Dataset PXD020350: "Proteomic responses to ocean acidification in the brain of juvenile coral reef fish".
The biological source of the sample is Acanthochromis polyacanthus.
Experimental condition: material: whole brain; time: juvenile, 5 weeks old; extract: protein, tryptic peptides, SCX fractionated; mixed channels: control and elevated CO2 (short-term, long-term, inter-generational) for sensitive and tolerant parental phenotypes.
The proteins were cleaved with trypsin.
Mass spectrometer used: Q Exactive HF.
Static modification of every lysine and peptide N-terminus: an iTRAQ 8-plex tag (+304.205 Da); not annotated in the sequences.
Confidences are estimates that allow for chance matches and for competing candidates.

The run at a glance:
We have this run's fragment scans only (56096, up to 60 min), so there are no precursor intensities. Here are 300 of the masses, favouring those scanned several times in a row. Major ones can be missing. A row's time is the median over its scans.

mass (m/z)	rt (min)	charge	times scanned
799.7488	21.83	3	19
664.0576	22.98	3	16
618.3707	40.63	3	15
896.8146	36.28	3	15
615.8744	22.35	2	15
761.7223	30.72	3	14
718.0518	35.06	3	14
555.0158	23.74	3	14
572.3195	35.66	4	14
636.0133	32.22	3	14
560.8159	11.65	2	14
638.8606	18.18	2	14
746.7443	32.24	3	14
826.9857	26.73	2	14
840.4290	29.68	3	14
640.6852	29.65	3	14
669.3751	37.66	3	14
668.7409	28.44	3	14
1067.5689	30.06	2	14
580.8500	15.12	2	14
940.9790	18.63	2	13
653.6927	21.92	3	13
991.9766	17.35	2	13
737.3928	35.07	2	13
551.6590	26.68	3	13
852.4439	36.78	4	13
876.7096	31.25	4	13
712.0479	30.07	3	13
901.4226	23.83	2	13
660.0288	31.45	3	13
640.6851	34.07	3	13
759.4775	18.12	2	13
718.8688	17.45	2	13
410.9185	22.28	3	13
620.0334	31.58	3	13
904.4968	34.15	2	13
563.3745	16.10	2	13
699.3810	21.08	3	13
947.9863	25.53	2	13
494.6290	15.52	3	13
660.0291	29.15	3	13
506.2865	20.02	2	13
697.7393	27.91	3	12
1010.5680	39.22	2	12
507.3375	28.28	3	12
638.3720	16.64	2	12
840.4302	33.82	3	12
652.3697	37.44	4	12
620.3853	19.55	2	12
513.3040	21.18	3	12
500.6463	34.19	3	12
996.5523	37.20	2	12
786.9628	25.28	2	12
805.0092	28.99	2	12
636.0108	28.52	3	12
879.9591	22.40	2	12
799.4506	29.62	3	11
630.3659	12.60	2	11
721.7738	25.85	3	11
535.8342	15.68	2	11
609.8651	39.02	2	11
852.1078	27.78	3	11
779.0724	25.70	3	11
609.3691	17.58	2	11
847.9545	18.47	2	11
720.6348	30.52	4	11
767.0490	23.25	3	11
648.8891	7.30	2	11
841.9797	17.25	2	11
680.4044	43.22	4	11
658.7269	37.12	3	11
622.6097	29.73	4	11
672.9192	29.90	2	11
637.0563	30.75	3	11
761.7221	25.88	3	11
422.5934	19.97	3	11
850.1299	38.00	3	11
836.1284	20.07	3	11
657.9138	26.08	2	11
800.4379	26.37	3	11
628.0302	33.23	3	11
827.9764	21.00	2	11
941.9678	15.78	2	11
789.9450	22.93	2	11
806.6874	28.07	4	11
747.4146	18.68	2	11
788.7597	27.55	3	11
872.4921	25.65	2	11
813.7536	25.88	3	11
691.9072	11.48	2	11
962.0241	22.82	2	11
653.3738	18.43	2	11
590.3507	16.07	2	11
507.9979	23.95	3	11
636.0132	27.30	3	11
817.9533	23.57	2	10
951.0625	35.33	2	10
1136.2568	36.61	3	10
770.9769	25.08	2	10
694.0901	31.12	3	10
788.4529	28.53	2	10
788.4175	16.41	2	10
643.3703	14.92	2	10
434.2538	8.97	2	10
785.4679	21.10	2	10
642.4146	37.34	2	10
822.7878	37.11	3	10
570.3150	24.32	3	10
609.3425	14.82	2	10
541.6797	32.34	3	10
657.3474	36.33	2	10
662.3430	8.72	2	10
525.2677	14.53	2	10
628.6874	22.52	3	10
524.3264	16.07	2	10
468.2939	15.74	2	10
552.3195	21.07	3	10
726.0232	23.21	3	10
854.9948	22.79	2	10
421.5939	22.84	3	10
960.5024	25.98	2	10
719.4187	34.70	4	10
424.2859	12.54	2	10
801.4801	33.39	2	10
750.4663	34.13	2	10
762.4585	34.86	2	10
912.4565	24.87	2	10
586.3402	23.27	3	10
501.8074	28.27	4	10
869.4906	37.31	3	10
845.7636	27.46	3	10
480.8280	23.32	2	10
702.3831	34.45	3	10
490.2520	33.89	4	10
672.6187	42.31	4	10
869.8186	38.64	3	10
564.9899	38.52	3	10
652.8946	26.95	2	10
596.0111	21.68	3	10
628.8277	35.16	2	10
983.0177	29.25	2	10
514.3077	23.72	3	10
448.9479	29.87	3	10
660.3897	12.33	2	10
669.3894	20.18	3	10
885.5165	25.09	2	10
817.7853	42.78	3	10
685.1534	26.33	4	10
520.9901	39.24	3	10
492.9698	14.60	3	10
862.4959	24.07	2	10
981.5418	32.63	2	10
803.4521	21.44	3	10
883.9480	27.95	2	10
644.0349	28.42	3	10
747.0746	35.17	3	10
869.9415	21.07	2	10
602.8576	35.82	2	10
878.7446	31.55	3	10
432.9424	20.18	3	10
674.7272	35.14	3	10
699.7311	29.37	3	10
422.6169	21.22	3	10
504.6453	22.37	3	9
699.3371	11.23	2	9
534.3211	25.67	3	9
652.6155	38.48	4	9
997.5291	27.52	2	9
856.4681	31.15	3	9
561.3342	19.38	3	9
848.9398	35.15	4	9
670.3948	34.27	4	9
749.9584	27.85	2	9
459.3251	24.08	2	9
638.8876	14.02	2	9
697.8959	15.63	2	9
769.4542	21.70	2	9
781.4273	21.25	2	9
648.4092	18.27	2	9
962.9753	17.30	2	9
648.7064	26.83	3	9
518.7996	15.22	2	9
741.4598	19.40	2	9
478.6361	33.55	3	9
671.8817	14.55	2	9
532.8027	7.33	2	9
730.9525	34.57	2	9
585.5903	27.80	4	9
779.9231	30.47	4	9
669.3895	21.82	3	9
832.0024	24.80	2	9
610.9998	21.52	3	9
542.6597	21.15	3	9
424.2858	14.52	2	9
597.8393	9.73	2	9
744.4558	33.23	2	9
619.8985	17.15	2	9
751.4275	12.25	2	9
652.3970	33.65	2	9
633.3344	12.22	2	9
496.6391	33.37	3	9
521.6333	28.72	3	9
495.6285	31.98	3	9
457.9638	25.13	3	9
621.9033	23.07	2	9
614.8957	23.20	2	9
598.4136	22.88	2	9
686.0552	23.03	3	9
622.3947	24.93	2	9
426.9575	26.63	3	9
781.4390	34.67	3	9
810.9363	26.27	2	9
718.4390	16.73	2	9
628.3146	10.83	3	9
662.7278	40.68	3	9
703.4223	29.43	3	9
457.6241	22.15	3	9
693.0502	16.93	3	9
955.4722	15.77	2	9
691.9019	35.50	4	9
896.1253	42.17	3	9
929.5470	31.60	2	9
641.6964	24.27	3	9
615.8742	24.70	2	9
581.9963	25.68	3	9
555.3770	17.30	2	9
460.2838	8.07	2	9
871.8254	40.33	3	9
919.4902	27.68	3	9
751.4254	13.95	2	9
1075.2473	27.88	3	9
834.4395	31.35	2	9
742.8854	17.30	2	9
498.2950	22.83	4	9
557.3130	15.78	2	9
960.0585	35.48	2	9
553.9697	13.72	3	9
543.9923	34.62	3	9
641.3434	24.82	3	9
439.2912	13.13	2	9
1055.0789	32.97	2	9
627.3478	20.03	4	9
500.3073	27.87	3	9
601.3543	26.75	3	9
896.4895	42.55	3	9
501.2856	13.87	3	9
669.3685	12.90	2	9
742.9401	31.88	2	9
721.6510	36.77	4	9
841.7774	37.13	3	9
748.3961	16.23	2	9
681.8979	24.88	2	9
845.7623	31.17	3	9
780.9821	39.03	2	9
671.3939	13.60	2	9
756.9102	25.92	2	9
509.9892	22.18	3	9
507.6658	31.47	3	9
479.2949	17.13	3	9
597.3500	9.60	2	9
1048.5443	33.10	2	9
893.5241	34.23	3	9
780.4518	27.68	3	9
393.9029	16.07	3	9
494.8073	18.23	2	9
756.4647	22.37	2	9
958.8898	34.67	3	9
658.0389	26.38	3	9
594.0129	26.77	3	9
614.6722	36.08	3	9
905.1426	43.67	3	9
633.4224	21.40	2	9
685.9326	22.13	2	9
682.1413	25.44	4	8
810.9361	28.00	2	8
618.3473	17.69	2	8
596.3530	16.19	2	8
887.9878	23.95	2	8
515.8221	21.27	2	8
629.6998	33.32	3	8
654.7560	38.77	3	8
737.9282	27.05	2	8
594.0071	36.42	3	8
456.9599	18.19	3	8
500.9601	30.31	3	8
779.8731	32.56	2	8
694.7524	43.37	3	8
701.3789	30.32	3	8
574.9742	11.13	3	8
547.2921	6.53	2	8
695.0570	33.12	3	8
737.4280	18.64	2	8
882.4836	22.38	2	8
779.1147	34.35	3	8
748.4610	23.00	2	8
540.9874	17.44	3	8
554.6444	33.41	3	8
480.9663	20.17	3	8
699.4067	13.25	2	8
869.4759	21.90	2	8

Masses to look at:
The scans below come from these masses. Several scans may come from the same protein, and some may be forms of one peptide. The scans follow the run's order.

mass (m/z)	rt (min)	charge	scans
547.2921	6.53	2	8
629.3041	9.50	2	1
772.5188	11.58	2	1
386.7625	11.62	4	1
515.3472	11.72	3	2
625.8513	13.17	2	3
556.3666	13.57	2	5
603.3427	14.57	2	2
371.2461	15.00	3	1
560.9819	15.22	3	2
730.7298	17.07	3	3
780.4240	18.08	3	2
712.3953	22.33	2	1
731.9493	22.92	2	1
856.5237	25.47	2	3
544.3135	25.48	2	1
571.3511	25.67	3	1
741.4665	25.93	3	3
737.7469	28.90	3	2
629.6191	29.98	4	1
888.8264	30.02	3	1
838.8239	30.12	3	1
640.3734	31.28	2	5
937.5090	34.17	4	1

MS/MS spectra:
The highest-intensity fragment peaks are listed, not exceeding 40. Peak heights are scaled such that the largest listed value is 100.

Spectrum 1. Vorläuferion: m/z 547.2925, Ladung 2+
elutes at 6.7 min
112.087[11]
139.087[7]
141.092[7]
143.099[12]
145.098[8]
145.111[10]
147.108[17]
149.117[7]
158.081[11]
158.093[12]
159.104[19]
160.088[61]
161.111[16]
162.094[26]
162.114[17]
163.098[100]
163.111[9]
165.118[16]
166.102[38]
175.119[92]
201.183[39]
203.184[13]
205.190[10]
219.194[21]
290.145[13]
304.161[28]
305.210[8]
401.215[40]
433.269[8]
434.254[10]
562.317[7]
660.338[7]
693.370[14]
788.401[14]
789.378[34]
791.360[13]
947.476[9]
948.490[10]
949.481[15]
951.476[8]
Peptide matches:
1) EASTPER (very low, 30%)
Peak assignments: 175.119 is y1+, 304.161 is y2+, 401.215 is y3+, 660.338 is y6+, 434.254 is b1+, 693.370 is b4+, 158.093 is y1-NH3+, 112.087 is imm R-NH3, 305.210 is whole tag

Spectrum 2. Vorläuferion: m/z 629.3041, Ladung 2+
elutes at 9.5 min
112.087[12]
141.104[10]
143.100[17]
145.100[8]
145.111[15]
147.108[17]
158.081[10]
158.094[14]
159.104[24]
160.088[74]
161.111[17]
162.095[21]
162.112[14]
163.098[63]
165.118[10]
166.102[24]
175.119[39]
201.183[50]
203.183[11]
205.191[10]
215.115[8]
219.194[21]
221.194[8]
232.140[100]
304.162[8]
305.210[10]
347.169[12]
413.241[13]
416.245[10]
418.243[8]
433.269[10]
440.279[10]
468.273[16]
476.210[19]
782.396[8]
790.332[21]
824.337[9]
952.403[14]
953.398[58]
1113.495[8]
Peptide matches:
1) YGAADEDGR (very high, 99%)
Peak assignments: 175.119 is y1+, 232.140 is y2+, 347.169 is y3+, 476.210 is y4+, 790.332 is y8+, 468.273 is b1+, 782.396 is b5+, 158.094 is y1-NH3+, 215.115 is y2-NH3+, 440.279 is a1+, 112.087 is imm R-NH3, 305.210 is whole tag

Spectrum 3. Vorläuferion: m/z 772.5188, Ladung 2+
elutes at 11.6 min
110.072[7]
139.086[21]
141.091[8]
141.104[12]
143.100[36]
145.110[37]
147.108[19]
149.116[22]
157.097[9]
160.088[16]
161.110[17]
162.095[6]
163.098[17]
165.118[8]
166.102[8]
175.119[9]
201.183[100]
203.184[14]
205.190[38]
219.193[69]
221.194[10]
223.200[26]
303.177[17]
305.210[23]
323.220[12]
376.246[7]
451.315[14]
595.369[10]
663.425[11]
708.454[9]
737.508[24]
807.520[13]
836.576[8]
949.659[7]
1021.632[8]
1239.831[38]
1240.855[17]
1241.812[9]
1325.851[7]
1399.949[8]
Peptide matches:
1) KVLAVIHR (high, 90%)
Peak assignments: 175.119 is y1+, 595.369 is y5+, 708.454 is y6+, 807.520 is y7+, 737.508 is b1+, 836.576 is b2+, 949.659 is b3+, 110.072 is imm H, 305.210 is whole tag

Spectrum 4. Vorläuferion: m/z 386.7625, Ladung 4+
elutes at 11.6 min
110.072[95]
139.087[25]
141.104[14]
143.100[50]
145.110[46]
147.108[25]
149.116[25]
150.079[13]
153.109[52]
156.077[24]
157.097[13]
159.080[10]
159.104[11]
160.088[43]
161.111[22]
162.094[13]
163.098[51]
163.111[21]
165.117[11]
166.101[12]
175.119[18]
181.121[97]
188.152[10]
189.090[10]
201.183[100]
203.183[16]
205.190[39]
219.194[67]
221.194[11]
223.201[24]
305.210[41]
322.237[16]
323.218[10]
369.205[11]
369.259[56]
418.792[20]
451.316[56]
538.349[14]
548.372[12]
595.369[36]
Peptide matches:
1) KVLAVIHR (high, 95%)
Peak assignments: 175.119 is y1+, 595.369 is y5+, 369.259 is b1++, 418.792 is b2++, 110.072 is imm H

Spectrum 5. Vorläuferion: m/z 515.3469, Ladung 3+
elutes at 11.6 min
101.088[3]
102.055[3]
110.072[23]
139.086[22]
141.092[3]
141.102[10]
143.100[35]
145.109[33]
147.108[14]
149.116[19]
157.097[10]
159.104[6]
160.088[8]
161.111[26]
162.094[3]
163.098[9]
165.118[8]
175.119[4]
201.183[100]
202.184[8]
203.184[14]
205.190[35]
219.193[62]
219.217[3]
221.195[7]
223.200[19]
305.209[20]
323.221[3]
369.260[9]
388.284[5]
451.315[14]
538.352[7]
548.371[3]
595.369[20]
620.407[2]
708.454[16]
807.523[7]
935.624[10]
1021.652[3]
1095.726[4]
Same neutral mass as scan 4, at another charge and at about the same time. Recurring here: that scan's b1++, y1+ and y5+.
Peptide matches:
1) KVLAVIHR (high, 90%)
Peak assignments: 175.119 is y1+, 595.369 is y5+, 708.454 is y6+, 807.523 is y7+, 369.260 is b1++, 110.072 is imm H

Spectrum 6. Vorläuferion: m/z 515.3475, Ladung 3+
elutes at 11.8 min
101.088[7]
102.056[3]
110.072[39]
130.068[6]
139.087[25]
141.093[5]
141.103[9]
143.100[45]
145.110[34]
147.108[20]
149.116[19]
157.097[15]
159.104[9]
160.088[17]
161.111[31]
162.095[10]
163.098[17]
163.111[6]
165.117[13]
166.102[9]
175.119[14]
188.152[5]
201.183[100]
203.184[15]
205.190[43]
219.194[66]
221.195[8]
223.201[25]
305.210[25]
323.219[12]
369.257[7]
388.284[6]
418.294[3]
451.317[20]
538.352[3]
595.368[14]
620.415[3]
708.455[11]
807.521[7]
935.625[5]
Same neutral mass as scan 4, in a different charge state and at about the same time. The peaks in common include that scan's b1++, y1+ and y5+.
Peptide matches:
1) KVLAVIHR (high, 90%)
Peak assignments: 175.119 is y1+, 595.368 is y5+, 708.455 is y6+, 807.521 is y7+, 369.257 is b1++, 110.072 is imm H

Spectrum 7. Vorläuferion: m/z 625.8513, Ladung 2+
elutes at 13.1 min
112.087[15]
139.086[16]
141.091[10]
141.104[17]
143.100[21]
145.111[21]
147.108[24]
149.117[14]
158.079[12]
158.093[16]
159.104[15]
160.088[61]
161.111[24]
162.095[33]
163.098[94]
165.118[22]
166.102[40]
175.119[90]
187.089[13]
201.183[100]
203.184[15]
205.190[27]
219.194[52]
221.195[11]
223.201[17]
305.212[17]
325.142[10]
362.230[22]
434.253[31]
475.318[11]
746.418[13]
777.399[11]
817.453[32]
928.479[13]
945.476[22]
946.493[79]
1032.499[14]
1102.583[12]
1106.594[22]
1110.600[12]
Peptide matches:
1) EAGNTVSLR (very high, 99%)
Peak assignments: 175.119 is y1+, 746.418 is y7+, 817.453 is y8+, 434.253 is b1+, 777.399 is b5+, 158.093 is y1-NH3+, 946.493 is b7-NH3+, 112.087 is imm R-NH3, 305.212 is whole tag

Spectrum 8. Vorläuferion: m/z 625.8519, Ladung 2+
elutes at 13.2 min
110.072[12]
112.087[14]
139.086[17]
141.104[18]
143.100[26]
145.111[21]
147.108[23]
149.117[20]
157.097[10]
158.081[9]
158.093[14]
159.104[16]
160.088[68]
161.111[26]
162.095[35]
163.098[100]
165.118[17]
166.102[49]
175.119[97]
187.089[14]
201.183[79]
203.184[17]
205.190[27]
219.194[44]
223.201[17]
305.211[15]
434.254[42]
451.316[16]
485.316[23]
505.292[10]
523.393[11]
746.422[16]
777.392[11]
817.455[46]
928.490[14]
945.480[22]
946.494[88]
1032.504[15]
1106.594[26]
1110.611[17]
The same precursor as scan 7 and at about the same time. Recurring here: scan 7's b1+, b5+, y1+, y7+ and y8+.
Peptide matches:
1) EAGNTVSLR (very high, 99%)
Peak assignments: 175.119 is y1+, 746.422 is y7+, 817.455 is y8+, 434.254 is b1+, 505.292 is b2+, 777.392 is b5+, 158.093 is y1-NH3+, 945.480 is b7-H2O+, 946.494 is b7-NH3+, 112.087 is imm R-NH3, 305.211 is whole tag

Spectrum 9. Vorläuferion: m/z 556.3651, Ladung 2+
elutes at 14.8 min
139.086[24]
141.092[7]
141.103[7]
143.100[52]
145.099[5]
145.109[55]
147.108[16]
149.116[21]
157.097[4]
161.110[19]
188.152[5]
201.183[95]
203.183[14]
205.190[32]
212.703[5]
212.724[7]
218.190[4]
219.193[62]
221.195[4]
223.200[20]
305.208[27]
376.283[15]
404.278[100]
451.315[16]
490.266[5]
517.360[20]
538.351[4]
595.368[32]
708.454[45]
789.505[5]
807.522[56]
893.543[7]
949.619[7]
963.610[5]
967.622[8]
Compared with scan 3, this peptide measures about 432.31 Da lighter. Recurring here: scan 3's y5+ and y6+. Moved by the same mass: scan 3's b2+ to 404.278 (b1+ here), b3+ to 517.360 (b2+ here).
Peptide matches:
1) VLAVIHR (moderate, 80%)
Peak assignments: 595.368 is y5+, 708.454 is y6+, 404.278 is b1+, 517.360 is b2+, 376.283 is a1+

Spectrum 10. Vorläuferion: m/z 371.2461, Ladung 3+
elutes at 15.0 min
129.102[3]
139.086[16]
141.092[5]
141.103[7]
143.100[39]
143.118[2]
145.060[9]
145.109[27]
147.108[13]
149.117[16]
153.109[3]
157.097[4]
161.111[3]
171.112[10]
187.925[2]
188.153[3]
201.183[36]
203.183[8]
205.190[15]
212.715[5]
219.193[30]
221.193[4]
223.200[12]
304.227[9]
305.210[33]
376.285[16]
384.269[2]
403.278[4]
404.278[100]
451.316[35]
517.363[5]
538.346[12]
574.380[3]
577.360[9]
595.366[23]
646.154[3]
Against scan 3, this peptide measures about 432.31 Da lighter. Recurring here: that scan's y5+. Shifted by that mass: that scan's b2+ to 404.278 (b1+ here), b3+ to 517.363 (b2+ here).
Peptide matches:
1) VLAVIHR (moderate, 75%)
Peak assignments: 595.366 is y5+, 404.278 is b1+, 517.363 is b2+, 376.285 is a1+

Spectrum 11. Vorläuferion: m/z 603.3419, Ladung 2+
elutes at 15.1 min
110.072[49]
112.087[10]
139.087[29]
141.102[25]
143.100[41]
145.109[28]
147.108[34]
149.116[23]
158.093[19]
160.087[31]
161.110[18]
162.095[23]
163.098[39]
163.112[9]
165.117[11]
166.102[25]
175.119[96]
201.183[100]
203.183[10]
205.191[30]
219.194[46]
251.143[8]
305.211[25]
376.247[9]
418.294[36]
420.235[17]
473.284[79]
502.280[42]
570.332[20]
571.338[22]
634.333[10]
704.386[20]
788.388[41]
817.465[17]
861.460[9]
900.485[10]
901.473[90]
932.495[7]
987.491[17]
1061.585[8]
Peptide matches:
1) LAEDGAAVR (moderate, 80%)
Peak assignments: 175.119 is y1+, 473.284 is y5+, 788.388 is y8+, 418.294 is b1+, 861.460 is b6+, 932.495 is b7+, 158.093 is y1-NH3+, 112.087 is imm R-NH3, 305.211 is whole tag

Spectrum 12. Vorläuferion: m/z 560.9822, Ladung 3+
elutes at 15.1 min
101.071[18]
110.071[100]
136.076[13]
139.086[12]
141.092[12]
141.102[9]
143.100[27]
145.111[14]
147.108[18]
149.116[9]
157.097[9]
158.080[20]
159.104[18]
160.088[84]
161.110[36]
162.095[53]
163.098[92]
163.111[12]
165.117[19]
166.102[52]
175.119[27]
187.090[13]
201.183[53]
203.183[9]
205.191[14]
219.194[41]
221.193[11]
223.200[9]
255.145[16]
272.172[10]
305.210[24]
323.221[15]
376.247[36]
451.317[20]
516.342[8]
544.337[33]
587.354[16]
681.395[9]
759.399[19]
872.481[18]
Peptide matches:
1) APAHQIGDTTLPR (very high, 99%)
Peak assignments: 175.119 is y1+, 272.172 is y2+, 587.354 is y5+, 759.399 is y7+, 872.481 is y8+, 376.247 is b1+, 544.337 is b3+, 681.395 is b4+, 255.145 is y2-NH3+, 516.342 is a3+, 101.071 is imm Q, 110.071 is imm H, 305.210 is whole tag

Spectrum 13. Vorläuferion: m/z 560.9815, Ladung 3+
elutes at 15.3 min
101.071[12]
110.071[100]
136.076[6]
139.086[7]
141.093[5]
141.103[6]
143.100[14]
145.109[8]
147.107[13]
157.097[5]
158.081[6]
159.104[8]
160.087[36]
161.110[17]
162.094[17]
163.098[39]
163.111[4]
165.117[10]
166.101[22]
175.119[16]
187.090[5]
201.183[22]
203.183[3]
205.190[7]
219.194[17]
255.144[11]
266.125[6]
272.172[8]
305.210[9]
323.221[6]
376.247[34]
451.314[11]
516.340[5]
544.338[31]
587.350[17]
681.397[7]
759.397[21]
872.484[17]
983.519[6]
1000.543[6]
The same precursor as scan 12 and at about the same time. The peaks in common include that scan's b1+, b3+, b4+, y1+, y2+, y5+, y7+ and y8+.
Peptide matches:
1) APAHQIGDTTLPR (very high, 99%)
Peak assignments: 175.119 is y1+, 272.172 is y2+, 587.350 is y5+, 759.397 is y7+, 872.484 is y8+, 1000.543 is y9+, 376.247 is b1+, 544.338 is b3+, 681.397 is b4+, 255.144 is y2-NH3+, 983.519 is y9-NH3+, 516.340 is a3+, 266.125 is internal-HQ, 101.071 is imm Q, 110.071 is imm H, 305.210 is whole tag

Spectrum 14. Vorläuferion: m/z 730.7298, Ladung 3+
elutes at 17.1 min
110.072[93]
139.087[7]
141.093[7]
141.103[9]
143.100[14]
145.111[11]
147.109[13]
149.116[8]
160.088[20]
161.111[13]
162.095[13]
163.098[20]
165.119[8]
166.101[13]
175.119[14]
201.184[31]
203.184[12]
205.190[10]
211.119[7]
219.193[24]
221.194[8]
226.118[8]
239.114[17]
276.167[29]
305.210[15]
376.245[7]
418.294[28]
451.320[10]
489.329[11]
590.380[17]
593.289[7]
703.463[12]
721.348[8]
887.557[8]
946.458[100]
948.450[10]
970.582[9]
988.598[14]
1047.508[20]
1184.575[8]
Peptide matches:
1) IATITTTHTPQQSTETR (very high, 99%)
Peak assignments: 175.119 is y1+, 276.167 is y2+, 593.289 is y5+, 721.348 is y6+, 946.458 is y8+, 1047.508 is y9+, 1184.575 is y10+, 418.294 is b1+, 489.329 is b2+, 590.380 is b3+, 703.463 is b4+, 887.557 is b6-H2O+, 988.598 is b7-H2O+, 211.119 is internal-TH-CO, 226.118 is internal-PQ, 239.114 is internal-TH, 110.072 is imm H, 305.210 is whole tag

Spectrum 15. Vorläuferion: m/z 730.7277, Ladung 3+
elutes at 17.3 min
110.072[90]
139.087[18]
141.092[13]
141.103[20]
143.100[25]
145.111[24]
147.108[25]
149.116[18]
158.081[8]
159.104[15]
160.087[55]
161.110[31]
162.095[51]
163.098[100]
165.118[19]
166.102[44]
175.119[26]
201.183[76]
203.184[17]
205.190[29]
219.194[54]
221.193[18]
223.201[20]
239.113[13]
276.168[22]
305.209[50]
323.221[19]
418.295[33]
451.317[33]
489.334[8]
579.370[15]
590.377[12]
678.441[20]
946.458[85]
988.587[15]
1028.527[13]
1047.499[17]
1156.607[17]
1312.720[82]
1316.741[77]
Same precursor as scan 14 and at about the same time. The peaks in common include scan 14's b1+, b2+, b3+, y1+, y2+, y8+ and y9+.
Peptide matches:
1) IATITTTHTPQQSTETR (high, 90%)
Peak assignments: 175.119 is y1+, 276.168 is y2+, 946.458 is y8+, 1047.499 is y9+, 418.295 is b1+, 489.334 is b2+, 590.377 is b3+, 988.587 is b7-H2O+, 110.072 is imm H

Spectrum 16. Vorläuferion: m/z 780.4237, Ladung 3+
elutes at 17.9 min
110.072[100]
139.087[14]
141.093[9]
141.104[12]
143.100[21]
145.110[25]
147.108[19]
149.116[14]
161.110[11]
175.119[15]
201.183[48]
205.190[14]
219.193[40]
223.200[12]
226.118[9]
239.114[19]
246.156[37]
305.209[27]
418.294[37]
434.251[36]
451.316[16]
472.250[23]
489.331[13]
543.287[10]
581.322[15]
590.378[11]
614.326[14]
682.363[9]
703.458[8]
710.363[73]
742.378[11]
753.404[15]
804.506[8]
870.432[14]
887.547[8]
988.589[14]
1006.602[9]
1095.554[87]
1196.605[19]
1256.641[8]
Peptide matches:
1) IATITTTHTPQQQAAPEAR (very high, 99%)
Peak assignments: 175.119 is y1+, 246.156 is y2+, 472.250 is y4+, 543.287 is y5+, 614.326 is y6+, 742.378 is y7+, 870.432 is y8+, 1095.554 is y10+, 1196.605 is y11+, 418.294 is b1+, 489.331 is b2+, 590.378 is b3+, 703.458 is b4+, 804.506 is b5+, 1006.602 is b7+, 887.547 is b6-H2O+, 988.589 is b7-H2O+, 226.118 is internal-PQ, 239.114 is internal-TH, 110.072 is imm H, 305.209 is whole tag

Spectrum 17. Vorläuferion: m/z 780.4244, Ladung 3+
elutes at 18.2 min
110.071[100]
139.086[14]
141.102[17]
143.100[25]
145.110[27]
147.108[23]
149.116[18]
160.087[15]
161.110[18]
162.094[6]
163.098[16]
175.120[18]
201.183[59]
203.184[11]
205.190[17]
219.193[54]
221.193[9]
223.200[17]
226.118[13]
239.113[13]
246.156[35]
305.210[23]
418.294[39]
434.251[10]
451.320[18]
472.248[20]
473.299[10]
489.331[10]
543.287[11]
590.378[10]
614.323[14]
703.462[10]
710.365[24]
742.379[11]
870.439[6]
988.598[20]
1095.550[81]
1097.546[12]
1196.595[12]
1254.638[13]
Same precursor as scan 16 and at about the same time. Recurring here: scan 16's y2+, y4+, y5+, y6+, y7+, y8+, y10+ and y11+.
Peptide matches:
1) IATITTTHTPQQQAAPEAR (very high, 99%)
Peak assignments: 175.120 is y1+, 246.156 is y2+, 472.248 is y4+, 543.287 is y5+, 614.323 is y6+, 742.379 is y7+, 870.439 is y8+, 1095.550 is y10+, 1196.595 is y11+, 418.294 is b1+, 489.331 is b2+, 590.378 is b3+, 703.462 is b4+, 988.598 is b7-H2O+, 226.118 is internal-PQ, 239.113 is internal-TH, 110.071 is imm H, 305.210 is whole tag

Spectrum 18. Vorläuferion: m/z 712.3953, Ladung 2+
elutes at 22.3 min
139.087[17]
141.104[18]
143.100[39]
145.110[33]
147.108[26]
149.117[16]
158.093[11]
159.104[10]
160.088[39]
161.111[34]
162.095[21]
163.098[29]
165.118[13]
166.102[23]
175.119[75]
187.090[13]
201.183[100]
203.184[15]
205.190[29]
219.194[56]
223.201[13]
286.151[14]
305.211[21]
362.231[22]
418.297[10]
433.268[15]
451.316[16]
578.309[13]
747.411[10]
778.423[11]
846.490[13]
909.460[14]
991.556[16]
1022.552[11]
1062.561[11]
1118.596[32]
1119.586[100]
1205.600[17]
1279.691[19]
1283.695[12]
Peptide matches:
1) GSEVTMLVQR (very high, 99%)
Peak assignments: 175.119 is y1+, 747.411 is y6+, 846.490 is y7+, 1062.561 is y9+, 362.231 is b1+, 578.309 is b3+, 778.423 is b5+, 909.460 is b6+, 1022.552 is b7+, 158.093 is y1-NH3+, 286.151 is y2-NH3+, 305.211 is whole tag

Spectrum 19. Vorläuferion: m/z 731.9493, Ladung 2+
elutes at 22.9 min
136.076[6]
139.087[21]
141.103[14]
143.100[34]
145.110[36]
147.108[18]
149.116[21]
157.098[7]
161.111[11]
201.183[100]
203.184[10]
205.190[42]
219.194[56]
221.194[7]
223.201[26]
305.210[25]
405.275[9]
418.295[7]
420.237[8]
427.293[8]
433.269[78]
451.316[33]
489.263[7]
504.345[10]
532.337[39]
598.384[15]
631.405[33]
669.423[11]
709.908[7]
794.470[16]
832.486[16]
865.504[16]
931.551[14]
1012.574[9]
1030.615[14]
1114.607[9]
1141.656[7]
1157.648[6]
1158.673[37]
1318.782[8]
Peptide matches:
1) QVVYAFK (very high, 99%)
Peak assignments: 451.316 is y1+, 598.384 is y2+, 669.423 is y3+, 832.486 is y4+, 931.551 is y5+, 1030.615 is y6+, 433.269 is b1+, 532.337 is b2+, 631.405 is b3+, 794.470 is b4+, 865.504 is b5+, 1012.574 is b6+, 405.275 is a1+, 504.345 is a2+, 136.076 is imm Y, 305.210 is whole tag

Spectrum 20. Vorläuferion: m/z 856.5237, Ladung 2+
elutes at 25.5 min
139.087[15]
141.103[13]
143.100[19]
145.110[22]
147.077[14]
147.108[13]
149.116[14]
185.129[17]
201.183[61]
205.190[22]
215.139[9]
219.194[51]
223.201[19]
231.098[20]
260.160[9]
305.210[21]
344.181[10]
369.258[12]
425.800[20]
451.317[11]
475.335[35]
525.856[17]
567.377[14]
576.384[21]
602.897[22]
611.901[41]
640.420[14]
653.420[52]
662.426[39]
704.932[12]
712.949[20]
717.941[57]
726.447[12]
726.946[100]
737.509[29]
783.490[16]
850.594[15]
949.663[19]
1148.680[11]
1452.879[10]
Peptide matches:
1) KLVTTATEIAG (very high, 99%)
Peak assignments: 147.077 is y2+, 260.160 is y3+, 737.509 is b1+, 850.594 is b2+, 949.663 is b3+, 576.384 is b5++, 611.901 is b6++, 662.426 is b7++, 1452.879 is b8+, 726.946 is b8++, 783.490 is b9++, 567.377 is b5-H2O++, 602.897 is b6-H2O++, 653.420 is b7-H2O++, 717.941 is b8-H2O++, 185.129 is internal-IA, 231.098 is internal-TE, 344.181 is internal-TEI, 305.210 is whole tag

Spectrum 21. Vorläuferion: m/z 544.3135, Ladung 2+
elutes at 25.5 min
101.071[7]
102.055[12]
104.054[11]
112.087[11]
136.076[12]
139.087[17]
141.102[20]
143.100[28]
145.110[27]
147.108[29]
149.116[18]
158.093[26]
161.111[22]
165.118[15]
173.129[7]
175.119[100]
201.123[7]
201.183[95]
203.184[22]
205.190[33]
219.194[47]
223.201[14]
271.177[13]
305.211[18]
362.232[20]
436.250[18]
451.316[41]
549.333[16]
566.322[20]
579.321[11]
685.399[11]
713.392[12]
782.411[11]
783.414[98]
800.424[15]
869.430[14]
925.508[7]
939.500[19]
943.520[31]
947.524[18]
Peptide matches:
1) GFGFSLR (high, 95%)
Peak assignments: 175.119 is y1+, 579.321 is y5+, 362.232 is b1+, 566.322 is b3+, 713.392 is b4+, 800.424 is b5+, 158.093 is y1-NH3+, 271.177 is y2-NH3+, 782.411 is b5-H2O+, 685.399 is a4+, 112.087 is imm R-NH3, 305.211 is whole tag

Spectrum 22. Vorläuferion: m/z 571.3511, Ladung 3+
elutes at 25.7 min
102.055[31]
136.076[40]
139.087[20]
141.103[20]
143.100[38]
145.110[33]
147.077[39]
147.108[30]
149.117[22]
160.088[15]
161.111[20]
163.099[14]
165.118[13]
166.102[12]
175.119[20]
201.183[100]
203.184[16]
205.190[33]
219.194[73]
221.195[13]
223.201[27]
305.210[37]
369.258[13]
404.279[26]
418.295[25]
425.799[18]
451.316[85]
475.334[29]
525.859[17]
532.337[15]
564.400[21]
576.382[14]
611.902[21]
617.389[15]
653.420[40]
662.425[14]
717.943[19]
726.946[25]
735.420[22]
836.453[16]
The same neutral mass as scan 20, at another charge and at about the same time. The peaks in common include scan 20's b5++, b6++, b7++, b8++ and y2+.
Peptide matches:
1) KLVTTATEIAG (very high, 99%)
Peak assignments: 147.077 is y2+, 369.258 is b1++, 425.799 is b2++, 475.334 is b3++, 525.859 is b4++, 576.382 is b5++, 611.902 is b6++, 662.425 is b7++, 726.946 is b8++, 653.420 is b7-H2O++, 717.943 is b8-H2O++, 102.055 is imm E, 305.210 is whole tag

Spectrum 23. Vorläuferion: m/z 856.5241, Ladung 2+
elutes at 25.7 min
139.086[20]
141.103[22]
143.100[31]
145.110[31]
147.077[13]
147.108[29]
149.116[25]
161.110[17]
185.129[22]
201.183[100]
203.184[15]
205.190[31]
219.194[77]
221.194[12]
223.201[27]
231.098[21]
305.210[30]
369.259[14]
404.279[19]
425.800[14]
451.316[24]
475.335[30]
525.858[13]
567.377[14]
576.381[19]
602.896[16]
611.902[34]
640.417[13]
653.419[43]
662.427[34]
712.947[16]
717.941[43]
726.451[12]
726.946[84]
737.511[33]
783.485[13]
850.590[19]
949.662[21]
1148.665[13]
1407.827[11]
The same precursor as scan 20 and at about the same time. The peaks in common include that scan's b2+, b3+, b5++, b6++, b7++, b8++, b9++ and y2+.
Peptide matches:
1) KLVTTATEIAG (very high, 99%)
Peak assignments: 147.077 is y2+, 737.511 is b1+, 850.590 is b2+, 949.662 is b3+, 576.381 is b5++, 611.902 is b6++, 662.427 is b7++, 726.946 is b8++, 783.485 is b9++, 567.377 is b5-H2O++, 602.896 is b6-H2O++, 653.419 is b7-H2O++, 717.941 is b8-H2O++, 305.210 is whole tag

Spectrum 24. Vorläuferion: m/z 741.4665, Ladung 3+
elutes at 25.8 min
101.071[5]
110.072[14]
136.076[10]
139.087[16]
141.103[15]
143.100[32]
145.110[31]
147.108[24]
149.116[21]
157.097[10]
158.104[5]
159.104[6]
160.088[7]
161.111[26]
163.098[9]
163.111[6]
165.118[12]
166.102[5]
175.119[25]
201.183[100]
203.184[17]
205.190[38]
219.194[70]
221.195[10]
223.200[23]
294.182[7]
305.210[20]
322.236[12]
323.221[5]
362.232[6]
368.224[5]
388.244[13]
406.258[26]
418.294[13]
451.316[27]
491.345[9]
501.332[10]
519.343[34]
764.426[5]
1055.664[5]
Peptide matches:
1) TLPPVLELDGKK (high, 90%)
Peak assignments: 451.316 is y1+, 1055.664 is y4+, 406.258 is b1+, 519.343 is b2+, 501.332 is b2-H2O+, 491.345 is a2+

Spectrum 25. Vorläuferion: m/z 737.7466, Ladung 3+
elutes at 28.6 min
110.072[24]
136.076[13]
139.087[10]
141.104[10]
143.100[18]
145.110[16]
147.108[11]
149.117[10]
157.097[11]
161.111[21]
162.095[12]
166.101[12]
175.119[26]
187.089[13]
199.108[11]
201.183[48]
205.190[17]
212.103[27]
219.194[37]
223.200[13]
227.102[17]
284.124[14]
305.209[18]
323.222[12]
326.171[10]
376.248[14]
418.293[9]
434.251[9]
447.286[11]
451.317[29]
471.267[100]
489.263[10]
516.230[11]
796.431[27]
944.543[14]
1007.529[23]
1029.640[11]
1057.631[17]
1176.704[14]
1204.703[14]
Peptide matches:
1) ERPVSAIFPNPLDPAQR (high, 90%)
Peak assignments: 175.119 is y1+, 471.267 is y4+, 796.431 is y7+, 1007.529 is y9+, 434.251 is b1+, 944.543 is b6+, 1057.631 is b7+, 1204.703 is b8+, 1029.640 is a7+, 1176.704 is a8+, 284.124 is internal-DPA, 326.171 is internal-PLD

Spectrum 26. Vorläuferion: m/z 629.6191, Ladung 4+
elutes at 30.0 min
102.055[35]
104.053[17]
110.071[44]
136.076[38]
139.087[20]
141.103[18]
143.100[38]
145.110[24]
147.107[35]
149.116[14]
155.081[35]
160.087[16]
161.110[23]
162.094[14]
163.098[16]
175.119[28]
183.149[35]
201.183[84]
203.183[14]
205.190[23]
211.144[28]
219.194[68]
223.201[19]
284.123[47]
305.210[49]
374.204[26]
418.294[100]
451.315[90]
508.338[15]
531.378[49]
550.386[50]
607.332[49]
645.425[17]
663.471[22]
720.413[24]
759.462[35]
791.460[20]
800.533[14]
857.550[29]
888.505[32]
Peptide matches:
1) ILGGNEPGEPIYIGHIVK picked at isotope +1 (very high, 99%)
Peak assignments: 451.315 is y1+, 550.386 is y2+, 663.471 is y3+, 800.533 is y4+, 857.550 is y5+, 418.294 is b1+, 531.378 is b2+, 645.425 is b4+, 759.462 is b5+, 888.505 is b6+, 284.123 is internal-EPG, 374.204 is internal-PIY, 102.055 is imm E, 110.071 is imm H, 136.076 is imm Y, 305.210 is whole tag

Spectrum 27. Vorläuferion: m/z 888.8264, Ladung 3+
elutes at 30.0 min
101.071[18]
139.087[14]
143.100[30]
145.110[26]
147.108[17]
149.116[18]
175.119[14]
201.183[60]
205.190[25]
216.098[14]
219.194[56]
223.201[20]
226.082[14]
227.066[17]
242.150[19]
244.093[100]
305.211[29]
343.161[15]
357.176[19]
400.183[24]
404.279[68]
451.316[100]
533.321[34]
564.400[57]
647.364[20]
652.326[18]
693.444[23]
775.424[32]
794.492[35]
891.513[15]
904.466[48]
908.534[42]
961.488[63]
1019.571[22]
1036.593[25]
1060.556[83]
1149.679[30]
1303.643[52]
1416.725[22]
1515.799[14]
Peptide matches:
1) VENQEGVQDLVIQNTELK (very high, 99%)
Peak assignments: 451.316 is y1+, 564.400 is y2+, 693.444 is y3+, 794.492 is y4+, 908.534 is y5+, 1036.593 is y6+, 1149.679 is y7+, 404.279 is b1+, 533.321 is b2+, 647.364 is b3+, 775.424 is b4+, 904.466 is b5+, 961.488 is b6+, 1060.556 is b7+, 1303.643 is b9+, 1416.725 is b10+, 1515.799 is b11+, 891.513 is y5-NH3+, 1019.571 is y6-NH3+, 216.098 is internal-NT, 226.082 is internal-EN-H2O, 242.150 is internal-IQ, 244.093 is internal-EN, 343.161 is internal-VQD, 357.176 is internal-QDL, 400.183 is internal-GVQD, 101.071 is imm Q, 305.211 is whole tag

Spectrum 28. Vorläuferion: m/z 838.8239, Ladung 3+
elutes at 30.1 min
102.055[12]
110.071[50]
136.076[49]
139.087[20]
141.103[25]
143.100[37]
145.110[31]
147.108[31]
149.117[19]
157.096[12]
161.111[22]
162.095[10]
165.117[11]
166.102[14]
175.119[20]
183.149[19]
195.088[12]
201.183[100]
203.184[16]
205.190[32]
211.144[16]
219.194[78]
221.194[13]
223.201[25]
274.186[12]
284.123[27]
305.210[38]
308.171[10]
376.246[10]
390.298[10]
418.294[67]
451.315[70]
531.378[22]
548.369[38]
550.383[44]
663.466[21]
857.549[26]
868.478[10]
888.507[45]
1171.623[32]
Peptide matches:
1) ILGGNEPGEPIYIGHIVK (high, 90%)
Peak assignments: 451.315 is y1+, 550.383 is y2+, 663.466 is y3+, 857.549 is y5+, 418.294 is b1+, 531.378 is b2+, 888.507 is b6+, 1171.623 is b9+, 390.298 is a1+, 284.123 is internal-EPG, 308.171 is internal-IGH, 102.055 is imm E, 110.071 is imm H, 136.076 is imm Y, 305.210 is whole tag

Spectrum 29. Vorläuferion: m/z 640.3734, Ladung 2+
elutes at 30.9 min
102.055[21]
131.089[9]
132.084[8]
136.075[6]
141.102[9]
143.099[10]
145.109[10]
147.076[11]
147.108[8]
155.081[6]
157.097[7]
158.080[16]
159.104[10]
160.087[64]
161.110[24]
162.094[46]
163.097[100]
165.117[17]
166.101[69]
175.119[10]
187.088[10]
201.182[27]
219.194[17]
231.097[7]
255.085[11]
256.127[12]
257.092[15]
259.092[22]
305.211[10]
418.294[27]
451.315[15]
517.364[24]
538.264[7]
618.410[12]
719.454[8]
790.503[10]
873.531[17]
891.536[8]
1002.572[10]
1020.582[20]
Against scan 20, the neutral mass is about 432.30 Da lighter. The peaks in common include scan 20's y2+. Shifted by that mass: that scan's b2+ to 418.294 (b1+ here), b3+ to 517.364 (b2+ here), b8+ to 1020.582 (b7+ here).
Peptide matches:
1) LVTTATEIAG (very high, 99%)
Peak assignments: 147.076 is y2+, 418.294 is b1+, 517.364 is b2+, 618.410 is b3+, 719.454 is b4+, 790.503 is b5+, 891.536 is b6+, 1020.582 is b7+, 873.531 is b6-H2O+, 1002.572 is b7-H2O+, 102.055 is imm E, 305.211 is whole tag

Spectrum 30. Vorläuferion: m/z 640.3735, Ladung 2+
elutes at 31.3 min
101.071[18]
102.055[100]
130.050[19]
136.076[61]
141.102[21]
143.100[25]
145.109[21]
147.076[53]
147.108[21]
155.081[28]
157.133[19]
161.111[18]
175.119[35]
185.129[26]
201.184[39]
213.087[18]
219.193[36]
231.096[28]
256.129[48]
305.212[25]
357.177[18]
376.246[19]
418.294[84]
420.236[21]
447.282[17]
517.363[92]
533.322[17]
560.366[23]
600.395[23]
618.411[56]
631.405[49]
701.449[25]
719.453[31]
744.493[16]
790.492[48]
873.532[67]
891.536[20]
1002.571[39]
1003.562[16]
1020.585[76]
The same precursor as scan 29 and at about the same time. Recurring here: that scan's b1+, b2+, b3+, b4+, b5+, b6+, b7+ and y2+.
Peptide matches:
1) LVTTATEIAG (very high, 99%)
Peak assignments: 147.076 is y2+, 418.294 is b1+, 517.363 is b2+, 618.411 is b3+, 719.453 is b4+, 790.492 is b5+, 891.536 is b6+, 1020.585 is b7+, 600.395 is b3-H2O+, 701.449 is b4-H2O+, 873.532 is b6-H2O+, 1002.571 is b7-H2O+, 157.133 is internal-IA-CO, 185.129 is internal-IA, 213.087 is internal-TE-H2O, 231.096 is internal-TE, 102.055 is imm E, 305.212 is whole tag

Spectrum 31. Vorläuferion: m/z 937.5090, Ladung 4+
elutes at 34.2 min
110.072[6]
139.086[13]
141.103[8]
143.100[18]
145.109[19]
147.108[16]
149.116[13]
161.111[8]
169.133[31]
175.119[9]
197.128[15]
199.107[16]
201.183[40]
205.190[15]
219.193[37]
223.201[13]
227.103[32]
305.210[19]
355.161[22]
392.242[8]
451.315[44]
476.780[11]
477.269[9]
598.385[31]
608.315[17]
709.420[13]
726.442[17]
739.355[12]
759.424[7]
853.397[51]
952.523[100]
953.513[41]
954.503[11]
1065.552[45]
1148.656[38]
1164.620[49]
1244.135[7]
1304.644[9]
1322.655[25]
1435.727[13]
Peptide matches:
1) SSEMNVLVPNKDGEFTEIPVPEQFK (high, 90%)
Peak assignments: 451.315 is y1+, 598.385 is y2+, 726.442 is y3+, 1148.656 is y7+, 392.242 is b1+, 608.315 is b3+, 739.355 is b4+, 853.397 is b5+, 1065.552 is b7+, 1164.620 is b8+, 709.420 is y3-NH3+, 953.513 is b12-NH3++, 169.133 is internal-VP-CO, 197.128 is internal-VP, 199.107 is internal-PE-CO, 227.103 is internal-PE, 355.161 is internal-PEQ, 759.424 is internal-PNKD, 305.210 is whole tag

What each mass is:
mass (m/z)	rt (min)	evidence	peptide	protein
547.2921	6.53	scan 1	EASTPER (only a guess)	Membrane-associated guanylate kinase, WW and PDZ domain-containing protein 1 (A0A3Q1ECI5), if the peptide is right
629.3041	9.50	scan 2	YGAADEDGR	Membrane-associated guanylate kinase, WW and PDZ domain-containing protein 1 (A0A3Q1ECI5)
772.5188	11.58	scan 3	KVLAVIHR	Protein unc-45 homolog B (A0A3Q1FLU3)
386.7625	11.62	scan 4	KVLAVIHR	Protein unc-45 homolog B (A0A3Q1FLU3)
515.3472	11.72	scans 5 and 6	KVLAVIHR	Protein unc-45 homolog B (A0A3Q1FLU3)
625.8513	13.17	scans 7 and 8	EAGNTVSLR	Membrane-associated guanylate kinase, WW and PDZ domain-containing protein 1 (A0A3Q1ECI5)
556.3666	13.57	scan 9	VLAVIHR (uncertain)	Protein unc-45 homolog B (A0A3Q1FLU3), if the peptide is right
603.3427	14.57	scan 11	LAEDGAAVR (uncertain)	Membrane-associated guanylate kinase, WW and PDZ domain-containing protein 1 (A0A3Q1ECI5), if the peptide is right
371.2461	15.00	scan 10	VLAVIHR (uncertain)	Protein unc-45 homolog B (A0A3Q1FLU3), if the peptide is right
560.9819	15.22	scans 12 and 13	APAHQIGDTTLPR	Dedicator of cytokinesis 4b (A0A3Q1H2X1)
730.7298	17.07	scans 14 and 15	IATITTTHTPQQSTETR	Membrane-associated guanylate kinase, WW and PDZ domain-containing protein 1 (A0A3Q1ECI5)
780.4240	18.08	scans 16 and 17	IATITTTHTPQQQAAPEAR	a variant or close relative of Membrane-associated guanylate kinase, WW and PDZ domain-containing protein 1 (A0A3Q1ECI5)
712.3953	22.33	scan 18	GSEVTMLVQR	Membrane-associated guanylate kinase, WW and PDZ domain-containing protein 1 (A0A3Q1ECI5)
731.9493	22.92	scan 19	QVVYAFK	Adenylyl cyclase-associated protein (A0A3Q1GGP0)
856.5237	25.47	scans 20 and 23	KLVTTATEIAG	Adenylyl cyclase-associated protein (A0A3Q1GGP0)
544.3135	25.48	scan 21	GFGFSLR	Membrane-associated guanylate kinase, WW and PDZ domain-containing protein 1 (A0A3Q1ECI5)
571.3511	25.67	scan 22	KLVTTATEIAG	Adenylyl cyclase-associated protein (A0A3Q1GGP0)
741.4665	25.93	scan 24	TLPPVLELDGKK	Adenylyl cyclase-associated protein (A0A3Q1GGP0)
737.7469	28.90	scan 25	ERPVSAIFPNPLDPAQR	Dedicator of cytokinesis 4b (A0A3Q1H2X1)
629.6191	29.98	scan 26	ILGGNEPGEPIYIGHIVK picked at isotope +1	Membrane-associated guanylate kinase, WW and PDZ domain-containing protein 1 (A0A3Q1ECI5)
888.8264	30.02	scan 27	VENQEGVQDLVIQNTELK	Adenylyl cyclase-associated protein (A0A3Q1GGP0)
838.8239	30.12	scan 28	ILGGNEPGEPIYIGHIVK	Membrane-associated guanylate kinase, WW and PDZ domain-containing protein 1 (A0A3Q1ECI5)
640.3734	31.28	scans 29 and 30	LVTTATEIAG	Adenylyl cyclase-associated protein (A0A3Q1GGP0)
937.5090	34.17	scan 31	SSEMNVLVPNKDGEFTEIPVPEQFK	Adenylyl cyclase-associated protein (A0A3Q1GGP0)

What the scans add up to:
- Scans 2, 7, 8, 14, 15, 16, 17, 18, 21, 26 and 28: 7 peptides of Membrane-associated guanylate kinase, WW and PDZ domain-containing protein 1 (A0A3Q1ECI5) or of its close relatives. Scans 1 and 11 may belong here too.
- Scans 12, 13 and 25: 2 peptides of Dedicator of cytokinesis 4b (A0A3Q1H2X1). These scans cover residues 1353-1382 of its 1603 residues.
- Scans 19, 20, 22, 23, 24, 27, 29, 30 and 31: 6 peptides of Adenylyl cyclase-associated protein (A0A3Q1GGP0). These scans cover residues 315-326, 329-353, 432-456 and 463-473 of its 473 residues.